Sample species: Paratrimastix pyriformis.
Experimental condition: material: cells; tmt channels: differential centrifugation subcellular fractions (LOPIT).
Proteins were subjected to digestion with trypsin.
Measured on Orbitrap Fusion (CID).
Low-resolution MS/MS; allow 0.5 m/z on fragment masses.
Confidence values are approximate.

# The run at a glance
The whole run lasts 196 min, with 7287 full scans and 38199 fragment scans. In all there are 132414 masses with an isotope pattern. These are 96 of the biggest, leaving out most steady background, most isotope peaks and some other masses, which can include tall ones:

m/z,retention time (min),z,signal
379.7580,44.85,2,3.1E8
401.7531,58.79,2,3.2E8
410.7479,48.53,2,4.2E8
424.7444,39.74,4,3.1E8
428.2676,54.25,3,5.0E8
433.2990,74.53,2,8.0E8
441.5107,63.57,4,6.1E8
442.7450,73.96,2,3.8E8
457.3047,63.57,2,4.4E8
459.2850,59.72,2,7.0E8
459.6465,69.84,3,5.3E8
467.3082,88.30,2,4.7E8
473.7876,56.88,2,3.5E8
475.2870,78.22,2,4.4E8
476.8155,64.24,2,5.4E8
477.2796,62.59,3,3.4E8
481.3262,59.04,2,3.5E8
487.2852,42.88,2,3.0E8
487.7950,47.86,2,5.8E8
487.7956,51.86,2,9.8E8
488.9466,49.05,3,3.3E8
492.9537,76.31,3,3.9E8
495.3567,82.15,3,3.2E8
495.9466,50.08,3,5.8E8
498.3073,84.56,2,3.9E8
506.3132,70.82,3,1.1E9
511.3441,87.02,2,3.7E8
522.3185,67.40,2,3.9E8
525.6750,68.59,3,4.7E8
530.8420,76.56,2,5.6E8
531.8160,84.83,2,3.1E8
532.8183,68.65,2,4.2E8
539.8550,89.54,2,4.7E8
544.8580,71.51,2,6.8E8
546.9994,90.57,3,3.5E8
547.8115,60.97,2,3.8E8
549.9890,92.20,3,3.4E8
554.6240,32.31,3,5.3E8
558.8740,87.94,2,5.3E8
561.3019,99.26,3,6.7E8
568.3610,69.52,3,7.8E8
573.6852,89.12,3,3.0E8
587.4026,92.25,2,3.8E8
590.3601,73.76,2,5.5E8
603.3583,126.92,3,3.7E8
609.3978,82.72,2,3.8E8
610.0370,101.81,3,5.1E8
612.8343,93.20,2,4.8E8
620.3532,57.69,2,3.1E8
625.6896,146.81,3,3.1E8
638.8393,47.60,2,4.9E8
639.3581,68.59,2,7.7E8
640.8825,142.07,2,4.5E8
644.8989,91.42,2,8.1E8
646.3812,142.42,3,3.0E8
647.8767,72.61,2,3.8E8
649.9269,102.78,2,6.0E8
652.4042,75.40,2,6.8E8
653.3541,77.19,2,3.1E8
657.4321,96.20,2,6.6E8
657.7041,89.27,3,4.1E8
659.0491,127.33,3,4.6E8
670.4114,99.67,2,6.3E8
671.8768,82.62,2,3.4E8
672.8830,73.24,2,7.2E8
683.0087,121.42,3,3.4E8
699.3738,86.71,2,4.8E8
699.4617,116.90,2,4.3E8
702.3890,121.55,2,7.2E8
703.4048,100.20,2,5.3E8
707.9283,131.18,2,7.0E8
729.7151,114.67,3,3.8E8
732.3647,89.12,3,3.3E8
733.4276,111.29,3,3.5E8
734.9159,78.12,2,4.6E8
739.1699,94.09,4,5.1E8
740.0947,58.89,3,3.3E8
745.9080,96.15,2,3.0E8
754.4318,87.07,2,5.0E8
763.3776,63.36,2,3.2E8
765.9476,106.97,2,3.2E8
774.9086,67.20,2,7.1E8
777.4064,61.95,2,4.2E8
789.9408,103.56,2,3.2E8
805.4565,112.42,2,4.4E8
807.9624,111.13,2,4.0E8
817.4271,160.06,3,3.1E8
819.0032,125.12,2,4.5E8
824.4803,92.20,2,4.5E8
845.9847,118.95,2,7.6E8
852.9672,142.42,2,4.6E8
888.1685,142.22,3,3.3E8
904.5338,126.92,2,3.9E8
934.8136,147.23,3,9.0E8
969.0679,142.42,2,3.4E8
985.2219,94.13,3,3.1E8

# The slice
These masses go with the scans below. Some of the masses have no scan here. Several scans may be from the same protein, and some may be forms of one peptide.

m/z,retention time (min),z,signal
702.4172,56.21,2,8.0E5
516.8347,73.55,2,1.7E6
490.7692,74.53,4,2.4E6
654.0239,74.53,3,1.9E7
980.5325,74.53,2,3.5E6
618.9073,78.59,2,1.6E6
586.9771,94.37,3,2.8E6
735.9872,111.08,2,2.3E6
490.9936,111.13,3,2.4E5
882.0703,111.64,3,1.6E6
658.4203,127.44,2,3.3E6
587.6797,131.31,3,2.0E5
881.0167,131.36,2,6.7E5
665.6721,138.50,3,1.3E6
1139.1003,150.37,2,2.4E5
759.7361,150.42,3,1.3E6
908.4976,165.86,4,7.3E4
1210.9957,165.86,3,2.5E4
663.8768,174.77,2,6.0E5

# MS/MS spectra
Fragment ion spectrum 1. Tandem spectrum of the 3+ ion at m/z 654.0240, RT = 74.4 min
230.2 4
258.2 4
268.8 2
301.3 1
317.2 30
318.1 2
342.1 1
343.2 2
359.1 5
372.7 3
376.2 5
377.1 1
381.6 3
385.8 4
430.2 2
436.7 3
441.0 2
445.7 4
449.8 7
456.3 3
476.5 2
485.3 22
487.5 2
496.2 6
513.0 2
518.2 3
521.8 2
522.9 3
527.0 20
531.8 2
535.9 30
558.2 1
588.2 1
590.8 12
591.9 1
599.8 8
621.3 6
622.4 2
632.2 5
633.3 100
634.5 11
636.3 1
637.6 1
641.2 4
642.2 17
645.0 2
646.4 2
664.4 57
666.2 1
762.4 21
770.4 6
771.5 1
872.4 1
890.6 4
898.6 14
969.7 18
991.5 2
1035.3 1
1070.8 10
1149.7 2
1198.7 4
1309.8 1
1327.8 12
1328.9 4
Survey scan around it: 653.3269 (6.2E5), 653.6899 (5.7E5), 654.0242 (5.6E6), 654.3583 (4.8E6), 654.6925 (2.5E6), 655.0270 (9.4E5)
Labelled peaks: 317.2 is y3^2 | 343.2 is b1 | 376.2 is y1 | 377.1 is y1 13C | 445.7 is y5^2 | 449.8 is b6^2 | 456.3 is b2 | 485.3 is b7^2 | 496.2 is y6^2 | 522.9 is y7-H2O^2 | 527.0 is b8-H2O^2 | 531.8 is y7^2 | 535.9 is b8^2 | 590.8 is b9-H2O^2 | 599.8 is b9^2 | 633.3 is y3 | 634.5 is y3 13C | 664.4 is b10^2 | 762.4 is y4 | 770.4 is b5 | 771.5 is b5 13C | 890.6 is y5 | 898.6 is b6 | 969.7 is b7 | 1070.8 is b8 | 1198.7 is b9 | 1327.8 is b10 | 1328.9 is b10 13C
Call: [TMT6plex]-IIANEQATQEPC[Carbamidomethyl]K[TMT6plex]
Conf.: 99%
Lower-ranked matches: none close
Source protein: Synaptobrevin (PAPYR_9083, A0ABQ8U978)

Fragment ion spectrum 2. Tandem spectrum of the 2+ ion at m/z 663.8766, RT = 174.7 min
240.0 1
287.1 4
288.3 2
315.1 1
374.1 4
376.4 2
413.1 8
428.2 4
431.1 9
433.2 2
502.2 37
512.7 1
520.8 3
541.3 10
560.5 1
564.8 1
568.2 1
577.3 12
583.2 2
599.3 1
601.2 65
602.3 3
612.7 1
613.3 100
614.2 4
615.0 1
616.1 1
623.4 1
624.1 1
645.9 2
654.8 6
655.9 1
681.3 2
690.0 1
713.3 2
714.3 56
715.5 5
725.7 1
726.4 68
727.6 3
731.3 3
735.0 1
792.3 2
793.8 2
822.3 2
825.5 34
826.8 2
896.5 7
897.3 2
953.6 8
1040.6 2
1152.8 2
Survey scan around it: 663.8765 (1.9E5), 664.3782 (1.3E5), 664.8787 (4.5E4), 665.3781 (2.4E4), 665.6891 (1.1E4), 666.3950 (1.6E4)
Labelled peaks: 287.1 is b2 | 374.1 is b3 | 413.1 is b4-H2O | 431.1 is b4 | 502.2 is b5 | 520.8 is y10^2 | 577.3 is y11^2 | 601.2 is b6 | 602.3 is b6 13C | 613.3 is y5 | 614.2 is y5 13C | 654.8 is prec-H2O^2 | 714.3 is b7 | 726.4 is y6 | 825.5 is y7 | 896.5 is y8 | 897.3 is y8 13C | 953.6 is y9 | 1040.6 is y10
Call: [Acetyl]-MLSGAVLPDLLR
Conf.: 99%
Lower-ranked matches: none close
Source protein: Serine/threonine-protein phosphatase (PAPYR_4344, A0ABQ8UK64)

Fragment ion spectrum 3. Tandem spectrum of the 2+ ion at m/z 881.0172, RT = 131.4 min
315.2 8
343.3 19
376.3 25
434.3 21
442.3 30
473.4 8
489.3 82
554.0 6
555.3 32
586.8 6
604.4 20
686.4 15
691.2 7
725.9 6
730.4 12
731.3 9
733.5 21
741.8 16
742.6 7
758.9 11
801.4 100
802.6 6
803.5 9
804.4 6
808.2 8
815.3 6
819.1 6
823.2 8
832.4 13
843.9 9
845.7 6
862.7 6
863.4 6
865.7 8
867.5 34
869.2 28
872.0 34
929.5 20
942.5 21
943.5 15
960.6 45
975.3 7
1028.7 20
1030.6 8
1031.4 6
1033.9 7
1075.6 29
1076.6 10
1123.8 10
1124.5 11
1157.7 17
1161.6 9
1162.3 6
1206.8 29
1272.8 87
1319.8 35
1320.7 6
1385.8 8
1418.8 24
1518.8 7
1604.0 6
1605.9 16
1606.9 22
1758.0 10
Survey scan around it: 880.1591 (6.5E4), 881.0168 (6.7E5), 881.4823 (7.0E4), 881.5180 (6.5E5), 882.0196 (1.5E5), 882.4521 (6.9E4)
Labelled peaks: 315.2 is a1 | 343.3 is b1 | 376.3 is y1 | 442.3 is b2 | 489.3 is y2 | 555.3 is b3 | 604.4 is y3 | 686.4 is b4 | 733.5 is y4 | 801.4 is b5 | 802.6 is b5 13C | 832.4 is y5 | 872.0 is prec-H2O^2 | 929.5 is b6 | 960.6 is y6 | 1028.7 is b7 | 1075.6 is y7 | 1076.6 is y7 13C | 1157.7 is b8 | 1206.8 is y8 | 1272.8 is b9 | 1319.8 is y9 | 1320.7 is y9 13C | 1385.8 is b10 | 1418.8 is y10
Call: [TMT6plex]-LVLMDQVEDLK[TMT6plex]
Conf.: 99%
Lower-ranked matches: none close
Source protein: Ribosomal RNA processing protein 36 (PAPYR_2687, A0ABQ8UNV0)

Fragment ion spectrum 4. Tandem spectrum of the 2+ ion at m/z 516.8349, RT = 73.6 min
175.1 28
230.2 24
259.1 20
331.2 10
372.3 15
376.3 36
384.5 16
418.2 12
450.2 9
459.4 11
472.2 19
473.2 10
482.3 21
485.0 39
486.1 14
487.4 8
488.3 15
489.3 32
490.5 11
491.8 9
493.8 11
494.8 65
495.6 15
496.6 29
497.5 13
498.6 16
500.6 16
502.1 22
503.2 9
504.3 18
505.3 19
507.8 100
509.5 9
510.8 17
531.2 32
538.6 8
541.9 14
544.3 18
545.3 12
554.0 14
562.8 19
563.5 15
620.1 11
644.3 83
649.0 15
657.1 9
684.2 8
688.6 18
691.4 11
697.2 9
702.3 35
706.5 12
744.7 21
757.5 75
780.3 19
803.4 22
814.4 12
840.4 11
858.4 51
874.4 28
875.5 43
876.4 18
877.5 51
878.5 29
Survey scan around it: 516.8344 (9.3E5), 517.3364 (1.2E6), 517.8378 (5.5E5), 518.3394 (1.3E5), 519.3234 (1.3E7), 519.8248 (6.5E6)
Labelled peaks: 175.1 is y1 | 331.2 is b1 | 418.2 is b2 | 502.1 is y4 | 507.8 is prec-H2O^2 | 531.2 is b3 | 644.3 is b4 | 702.3 is y6 | 757.5 is b5 | 840.4 is b6-H2O | 858.4 is b6
Call: [TMT6plex]-TSLIITR
Conf.: 70%
Lower-ranked matches: none close
Source protein: Dynein intermediate chain 2 (PAPYR_2224, A0ABQ8UPV8), if the peptide is right

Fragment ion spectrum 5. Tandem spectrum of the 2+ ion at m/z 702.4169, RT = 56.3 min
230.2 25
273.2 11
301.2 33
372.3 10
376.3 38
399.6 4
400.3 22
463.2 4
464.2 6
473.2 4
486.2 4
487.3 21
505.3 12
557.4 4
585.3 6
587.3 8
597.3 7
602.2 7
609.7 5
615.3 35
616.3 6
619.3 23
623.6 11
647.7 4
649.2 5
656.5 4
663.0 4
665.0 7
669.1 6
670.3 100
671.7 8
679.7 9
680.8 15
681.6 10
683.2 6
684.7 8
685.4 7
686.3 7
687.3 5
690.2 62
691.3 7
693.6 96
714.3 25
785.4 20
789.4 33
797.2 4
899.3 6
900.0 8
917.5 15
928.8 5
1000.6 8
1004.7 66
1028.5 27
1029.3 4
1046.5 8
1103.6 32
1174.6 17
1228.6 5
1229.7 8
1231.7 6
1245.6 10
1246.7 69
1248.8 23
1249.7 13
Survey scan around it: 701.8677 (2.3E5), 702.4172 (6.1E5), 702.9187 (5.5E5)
Labelled peaks: 273.2 is a1 | 301.2 is b1 | 376.3 is y1 | 487.3 is b3 | 619.3 is y4 | 686.3 is a5 | 690.2 is y5 | 691.3 is y5 13C | 693.6 is prec-H2O^2 | 714.3 is b5 | 785.4 is b6 | 917.5 is y7 | 1028.5 is b9 | 1046.5 is y8 | 1103.6 is y9
Call: [TMT6plex]-AGELNAATAK[TMT6plex]
Conf.: 95%
Lower-ranked matches: none close
Source protein: Synaptobrevin (PAPYR_9083, A0ABQ8U978)

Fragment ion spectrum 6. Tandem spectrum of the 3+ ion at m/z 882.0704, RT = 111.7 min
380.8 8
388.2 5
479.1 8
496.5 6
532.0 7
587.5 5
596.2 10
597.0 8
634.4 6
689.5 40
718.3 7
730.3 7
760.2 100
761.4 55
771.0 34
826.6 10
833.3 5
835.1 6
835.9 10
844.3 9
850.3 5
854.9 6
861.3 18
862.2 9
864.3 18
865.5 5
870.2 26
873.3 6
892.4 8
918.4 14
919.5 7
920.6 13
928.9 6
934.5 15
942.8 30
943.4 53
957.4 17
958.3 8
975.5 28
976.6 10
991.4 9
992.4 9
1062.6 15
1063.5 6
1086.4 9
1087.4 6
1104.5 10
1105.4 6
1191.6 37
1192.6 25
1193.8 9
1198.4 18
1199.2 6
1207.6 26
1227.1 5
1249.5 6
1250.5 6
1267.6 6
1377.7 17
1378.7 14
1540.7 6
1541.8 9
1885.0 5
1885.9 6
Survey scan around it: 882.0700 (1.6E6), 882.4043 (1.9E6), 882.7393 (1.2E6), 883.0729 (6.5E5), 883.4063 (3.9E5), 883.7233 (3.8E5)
Labelled peaks: 380.8 is y7^2 | 388.2 is y4 | 634.4 is y12^2 | 689.5 is b11^2 | 718.3 is y13-H2O^2 | 730.3 is b5 | 760.2 is y7 | 771.0 is b12^2 | 826.6 is b13-H2O^2 or b7-H2O | 835.9 is b13^2 | 844.3 is b7 or y8-NH3 | 854.9 is b14-H2O^2 | 861.3 is y8 | 862.2 is y8 13C | 864.3 is b14^2 | 918.4 is y9 | 919.5 is y9 13C | 920.6 is y17-H2O^2 | 942.8 is b16^2 | 957.4 is y10-H2O | 958.3 is y10-H2O 13C | 975.5 is y10 | 976.6 is y10 13C | 991.4 is b8 or b17^2 | 1062.6 is b9 | 1063.5 is b9 13C | 1086.4 is y11-H2O | 1087.4 is y11-H2O 13C | 1104.5 is y11 | 1105.4 is y11 13C | 1191.6 is b10 | 1192.6 is b10 13C | 1249.5 is y12-H2O | 1250.5 is y12-H2O 13C | 1267.6 is y12 | 1377.7 is b11 | 1378.7 is b11 13C | 1540.7 is b12 | 1885.0 is b16 | 1885.9 is b16 13C
Call: [TMT6plex]-VETGNGGFAEWYEGGTPC[Carbamidomethyl]DGVGR
Conf.: 99%
Lower-ranked matches: none close
Source protein: Ribosomal RNA processing protein 36 (PAPYR_2687, A0ABQ8UNV0)

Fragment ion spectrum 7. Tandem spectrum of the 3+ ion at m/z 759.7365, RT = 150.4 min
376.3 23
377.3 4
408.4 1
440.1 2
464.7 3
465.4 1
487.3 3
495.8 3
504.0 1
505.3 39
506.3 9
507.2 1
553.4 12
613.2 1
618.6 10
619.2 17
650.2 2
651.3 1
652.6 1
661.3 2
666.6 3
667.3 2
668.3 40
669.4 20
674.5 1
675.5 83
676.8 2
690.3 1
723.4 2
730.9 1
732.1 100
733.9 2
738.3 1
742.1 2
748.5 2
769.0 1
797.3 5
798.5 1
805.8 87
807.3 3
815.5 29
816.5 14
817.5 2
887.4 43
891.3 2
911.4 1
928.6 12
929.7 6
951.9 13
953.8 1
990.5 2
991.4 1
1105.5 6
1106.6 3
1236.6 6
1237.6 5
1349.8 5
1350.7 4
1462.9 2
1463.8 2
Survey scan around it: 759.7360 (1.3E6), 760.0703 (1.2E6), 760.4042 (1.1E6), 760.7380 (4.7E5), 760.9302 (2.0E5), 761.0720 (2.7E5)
Labelled peaks: 376.3 is y1 | 377.3 is y1 13C | 464.7 is y5^2 | 495.8 is b7^2 | 505.3 is y2 | 506.3 is y2 13C | 553.4 is b8^2 | 619.2 is b9^2 | 668.3 is y3 | 669.4 is y3 13C | 675.5 is b10^2 | 732.1 is b11^2 | 805.8 is b12^2 | 815.5 is y4 | 816.5 is y4 13C | 887.4 is b13^2 | 928.6 is y5 | 929.7 is y5 13C | 951.9 is b14^2 | 990.5 is b7 | 991.4 is b7 13C | 1105.5 is b8 | 1106.6 is b8 13C | 1236.6 is b9 | 1237.6 is b9 13C | 1349.8 is b10 | 1350.7 is b10 13C | 1462.9 is b11 | 1463.8 is b11 13C
Call: [TMT6plex]-LMTDSNVDMILFYEK[TMT6plex]
Conf.: 99%
Lower-ranked matches: none close
Source protein: Synaptobrevin (PAPYR_9083, A0ABQ8U978)

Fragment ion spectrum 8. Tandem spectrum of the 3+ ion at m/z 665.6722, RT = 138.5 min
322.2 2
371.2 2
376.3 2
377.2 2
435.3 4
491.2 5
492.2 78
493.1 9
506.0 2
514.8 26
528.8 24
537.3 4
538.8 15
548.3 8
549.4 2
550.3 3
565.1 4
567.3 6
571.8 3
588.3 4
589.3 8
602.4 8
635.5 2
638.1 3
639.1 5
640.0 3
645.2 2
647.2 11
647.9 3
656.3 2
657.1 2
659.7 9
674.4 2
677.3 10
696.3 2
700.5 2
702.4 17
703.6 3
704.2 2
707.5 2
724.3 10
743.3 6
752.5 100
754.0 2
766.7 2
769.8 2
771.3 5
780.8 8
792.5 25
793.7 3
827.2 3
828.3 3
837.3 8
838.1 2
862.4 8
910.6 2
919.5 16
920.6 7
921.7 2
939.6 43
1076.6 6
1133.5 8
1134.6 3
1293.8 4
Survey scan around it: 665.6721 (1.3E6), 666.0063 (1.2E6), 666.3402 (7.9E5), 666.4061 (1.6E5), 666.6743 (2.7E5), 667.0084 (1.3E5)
Labelled peaks: 322.2 is y2 | 377.2 is b1 | 435.3 is y3 | 492.2 is b2 | 493.1 is b2 13C | 528.8 is b7^2 | 538.8 is y8^2 | 548.3 is y4 | 549.4 is y4 13C | 567.3 is y9^2 | 589.3 is b3 | 602.4 is b8^2 | 647.2 is y10^2 | 677.3 is y5 | 702.4 is b4 | 724.3 is b10^2 | 752.5 is y12^2 | 780.8 is b11^2 | 792.5 is y6 | 837.3 is b12^2 | 862.4 is b5 | 919.5 is b6 | 920.6 is b6 13C | 939.6 is y7 | 1076.6 is y8 | 1133.5 is y9 | 1134.6 is y9 13C
Call: [TMT6plex]-FDPLC[Carbamidomethyl]GHFDELLFR
Conf.: 99%
Lower-ranked matches: none close
Source protein: Ribosomal RNA processing protein 36 (PAPYR_2687, A0ABQ8UNV0)

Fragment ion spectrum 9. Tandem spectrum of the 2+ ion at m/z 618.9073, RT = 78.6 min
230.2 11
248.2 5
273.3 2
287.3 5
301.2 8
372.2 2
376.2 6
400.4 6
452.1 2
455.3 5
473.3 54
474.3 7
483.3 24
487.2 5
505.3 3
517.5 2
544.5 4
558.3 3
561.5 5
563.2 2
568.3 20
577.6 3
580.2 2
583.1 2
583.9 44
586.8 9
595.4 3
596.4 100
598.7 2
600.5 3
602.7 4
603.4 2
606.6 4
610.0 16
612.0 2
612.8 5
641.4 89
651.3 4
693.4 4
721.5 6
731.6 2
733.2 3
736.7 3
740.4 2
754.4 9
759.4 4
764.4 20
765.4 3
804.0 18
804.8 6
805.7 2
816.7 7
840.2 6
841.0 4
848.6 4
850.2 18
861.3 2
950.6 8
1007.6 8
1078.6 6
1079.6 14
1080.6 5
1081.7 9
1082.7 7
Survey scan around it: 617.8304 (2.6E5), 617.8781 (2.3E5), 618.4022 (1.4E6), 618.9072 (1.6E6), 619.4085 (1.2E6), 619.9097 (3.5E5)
Labelled peaks: 287.3 is b1 | 376.2 is y1 | 473.3 is y2 | 474.3 is y2 13C | 483.3 is b3 | 544.5 is y3 | 568.3 is a4 | 596.4 is b4 | 610.0 is prec-H2O^2 | 641.4 is y4 | 693.4 is b5 | 754.4 is y5 | 764.4 is b6 | 765.4 is b6 13C | 950.6 is y7
Call: [TMT6plex]-GPVIPAPK[TMT6plex]
Conf.: 99%
Lower-ranked matches: none close
Source protein: Dynein intermediate chain 2 (PAPYR_2224, A0ABQ8UPV8)

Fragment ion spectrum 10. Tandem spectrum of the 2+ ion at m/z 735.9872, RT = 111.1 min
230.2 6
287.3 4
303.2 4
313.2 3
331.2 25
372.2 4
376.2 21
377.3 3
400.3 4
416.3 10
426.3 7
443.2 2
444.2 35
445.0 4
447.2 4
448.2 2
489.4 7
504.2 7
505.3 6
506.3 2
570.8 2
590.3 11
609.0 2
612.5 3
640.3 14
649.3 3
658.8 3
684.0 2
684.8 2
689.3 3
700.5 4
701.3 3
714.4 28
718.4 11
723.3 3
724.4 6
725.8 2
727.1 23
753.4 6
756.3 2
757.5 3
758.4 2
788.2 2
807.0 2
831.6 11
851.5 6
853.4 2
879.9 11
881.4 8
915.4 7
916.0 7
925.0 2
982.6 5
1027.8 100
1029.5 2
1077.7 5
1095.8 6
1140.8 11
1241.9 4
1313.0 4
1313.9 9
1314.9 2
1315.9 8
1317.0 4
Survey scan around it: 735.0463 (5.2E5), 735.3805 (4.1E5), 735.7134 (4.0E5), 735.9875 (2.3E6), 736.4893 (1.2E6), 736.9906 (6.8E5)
Labelled peaks: 303.2 is a1 | 331.2 is b1 | 376.2 is y1 | 377.3 is y1 13C | 416.3 is a2 or y5^2 | 426.3 is b2-H2O | 444.2 is b2 | 489.4 is y2 | 590.3 is y3 | 640.3 is b4 | 700.5 is y4-H2O | 718.4 is y4 | 727.1 is prec-H2O^2 | 753.4 is b5 | 831.6 is y5 | 881.4 is b6 | 982.6 is b7 | 1027.8 is y7 | 1077.7 is b8-H2O | 1095.8 is b8 | 1140.8 is y8
Call: [TMT6plex]-TIPVLQTIK[TMT6plex]
Conf.: 99%
Lower-ranked matches: none close
Source protein: Dynein intermediate chain 2 (PAPYR_2224, A0ABQ8UPV8)

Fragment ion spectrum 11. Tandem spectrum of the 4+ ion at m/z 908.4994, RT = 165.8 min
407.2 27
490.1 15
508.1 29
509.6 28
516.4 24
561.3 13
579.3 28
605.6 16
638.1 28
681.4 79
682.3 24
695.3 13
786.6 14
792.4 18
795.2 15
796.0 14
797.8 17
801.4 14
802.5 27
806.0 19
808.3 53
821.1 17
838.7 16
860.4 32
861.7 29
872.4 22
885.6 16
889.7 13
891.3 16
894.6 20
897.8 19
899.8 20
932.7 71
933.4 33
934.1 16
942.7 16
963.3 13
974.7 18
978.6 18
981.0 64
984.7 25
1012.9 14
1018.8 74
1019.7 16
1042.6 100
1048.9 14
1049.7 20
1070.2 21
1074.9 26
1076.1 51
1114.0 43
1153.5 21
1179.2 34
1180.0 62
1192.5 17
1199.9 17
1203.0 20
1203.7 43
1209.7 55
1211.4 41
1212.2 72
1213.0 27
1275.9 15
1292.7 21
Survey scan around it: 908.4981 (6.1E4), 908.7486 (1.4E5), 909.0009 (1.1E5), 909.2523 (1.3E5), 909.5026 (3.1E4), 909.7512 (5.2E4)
Labelled peaks: 407.2 is y3 | 561.3 is y5-H2O | 579.3 is y5 | 638.1 is y12^2 | 681.4 is b5 | 682.3 is b5 13C | 802.5 is y8-H2O | 808.3 is y24^3 | 861.7 is y25^3 | 932.7 is b17^2 | 978.6 is b8 | 981.0 is b18^2 | 1049.7 is b9 | 1179.2 is b22^2 | 1209.7 is b10 | 1211.4 is y24^2
Call: [TMT6plex]-GAPIIPLSAC[Carbamidomethyl]PGATATRPPEGLPLLMGALATMTR
Conf.: 90%
Lower-ranked matches: none close
Source protein: Selenocysteine-specific elongation factor (PAPYR_9232, A0ABQ8UAG7)

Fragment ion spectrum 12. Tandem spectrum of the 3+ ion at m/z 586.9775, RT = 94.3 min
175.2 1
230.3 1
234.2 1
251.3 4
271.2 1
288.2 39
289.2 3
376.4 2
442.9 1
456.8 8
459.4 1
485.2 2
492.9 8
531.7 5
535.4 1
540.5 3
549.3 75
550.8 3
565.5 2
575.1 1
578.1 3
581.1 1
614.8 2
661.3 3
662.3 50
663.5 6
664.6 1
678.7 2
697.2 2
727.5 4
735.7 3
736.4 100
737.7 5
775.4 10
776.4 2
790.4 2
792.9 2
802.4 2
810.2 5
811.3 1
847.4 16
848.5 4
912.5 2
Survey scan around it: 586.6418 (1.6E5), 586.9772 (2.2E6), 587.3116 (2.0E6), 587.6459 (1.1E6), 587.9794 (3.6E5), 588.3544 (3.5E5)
Labelled peaks: 288.2 is y2 | 456.8 is b6^2 | 485.2 is b7^2 | 492.9 is y8^2 | 549.3 is y9^2 or b8^2 | 614.8 is b9^2 | 662.3 is y5 or b4 | 727.5 is b11-H2O^2 | 736.4 is b11^2 | 775.4 is b5 | 776.4 is b5 13C | 790.4 is y6 | 847.4 is y7 | 848.5 is y7 13C | 912.5 is b6
Call: [TMT6plex]-IFGDIHGQMQDLR
Conf.: 99%
Lower-ranked matches: none close
Source protein: Serine/threonine-protein phosphatase (PAPYR_4344, A0ABQ8UK64)

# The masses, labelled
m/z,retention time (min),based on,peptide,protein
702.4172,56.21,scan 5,[TMT6plex]-AGELNAATAK[TMT6plex],Synaptobrevin (A0ABQ8U978)
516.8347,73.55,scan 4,[TMT6plex]-TSLIITR (uncertain),"Dynein intermediate chain 2 (A0ABQ8UPV8), if the peptide is right"
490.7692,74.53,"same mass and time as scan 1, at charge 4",[TMT6plex]-IIANEQATQEPC[Carbamidomethyl]K[TMT6plex],Synaptobrevin (A0ABQ8U978)
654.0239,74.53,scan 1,[TMT6plex]-IIANEQATQEPC[Carbamidomethyl]K[TMT6plex],Synaptobrevin (A0ABQ8U978)
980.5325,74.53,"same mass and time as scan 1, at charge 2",[TMT6plex]-IIANEQATQEPC[Carbamidomethyl]K[TMT6plex],Synaptobrevin (A0ABQ8U978)
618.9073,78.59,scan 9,[TMT6plex]-GPVIPAPK[TMT6plex],Dynein intermediate chain 2 (A0ABQ8UPV8)
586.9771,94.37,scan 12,[TMT6plex]-IFGDIHGQMQDLR,Serine/threonine-protein phosphatase (A0ABQ8UK64)
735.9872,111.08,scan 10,[TMT6plex]-TIPVLQTIK[TMT6plex],Dynein intermediate chain 2 (A0ABQ8UPV8)
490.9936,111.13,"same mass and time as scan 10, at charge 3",[TMT6plex]-TIPVLQTIK[TMT6plex],Dynein intermediate chain 2 (A0ABQ8UPV8)
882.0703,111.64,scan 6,[TMT6plex]-VETGNGGFAEWYEGGTPC[Carbamidomethyl]DGVGR,Ribosomal RNA processing protein 36 (A0ABQ8UNV0)
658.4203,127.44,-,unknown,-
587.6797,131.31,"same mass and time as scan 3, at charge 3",[TMT6plex]-LVLMDQVEDLK[TMT6plex],Ribosomal RNA processing protein 36 (A0ABQ8UNV0)
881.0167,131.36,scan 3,[TMT6plex]-LVLMDQVEDLK[TMT6plex],Ribosomal RNA processing protein 36 (A0ABQ8UNV0)
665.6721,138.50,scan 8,[TMT6plex]-FDPLC[Carbamidomethyl]GHFDELLFR,Ribosomal RNA processing protein 36 (A0ABQ8UNV0)
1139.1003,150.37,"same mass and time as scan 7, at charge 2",[TMT6plex]-LMTDSNVDMILFYEK[TMT6plex],Synaptobrevin (A0ABQ8U978)
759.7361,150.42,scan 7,[TMT6plex]-LMTDSNVDMILFYEK[TMT6plex],Synaptobrevin (A0ABQ8U978)
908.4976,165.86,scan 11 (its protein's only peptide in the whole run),[TMT6plex]-GAPIIPLSAC[Carbamidomethyl]PGATATRPPEGLPLLMGALATMTR,Selenocysteine-specific elongation factor (A0ABQ8UAG7) (rests on one peptide)
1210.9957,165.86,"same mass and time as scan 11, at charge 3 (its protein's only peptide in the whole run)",[TMT6plex]-GAPIIPLSAC[Carbamidomethyl]PGATATRPPEGLPLLMGALATMTR,Selenocysteine-specific elongation factor (A0ABQ8UAG7) (rests on one peptide)
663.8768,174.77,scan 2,[Acetyl]-MLSGAVLPDLLR,Serine/threonine-protein phosphatase (A0ABQ8UK64)

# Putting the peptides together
- Scans 1, 5 and 7: 3 peptides of Synaptobrevin (PAPYR_9083, A0ABQ8U978). These scans cover residues 42-69 and 131-140 of its 187 residues.
- Scans 2 and 12: 2 peptides of Serine/threonine-protein phosphatase (PAPYR_4344, A0ABQ8UK64). These scans cover residues 1-12 and 629-641 of its 1091 residues.
- Scans 3, 6 and 8: 3 peptides of Ribosomal RNA processing protein 36 (PAPYR_2687, A0ABQ8UNV0). These scans cover residues 759-781, 969-982 and 1067-1077 of its 1132 residues.
- Scans 9 and 10: 2 peptides of Dynein intermediate chain 2 (PAPYR_2224, A0ABQ8UPV8). These scans cover residues 301-309 and 426-433 of its 670 residues. Scan 4 may belong here too.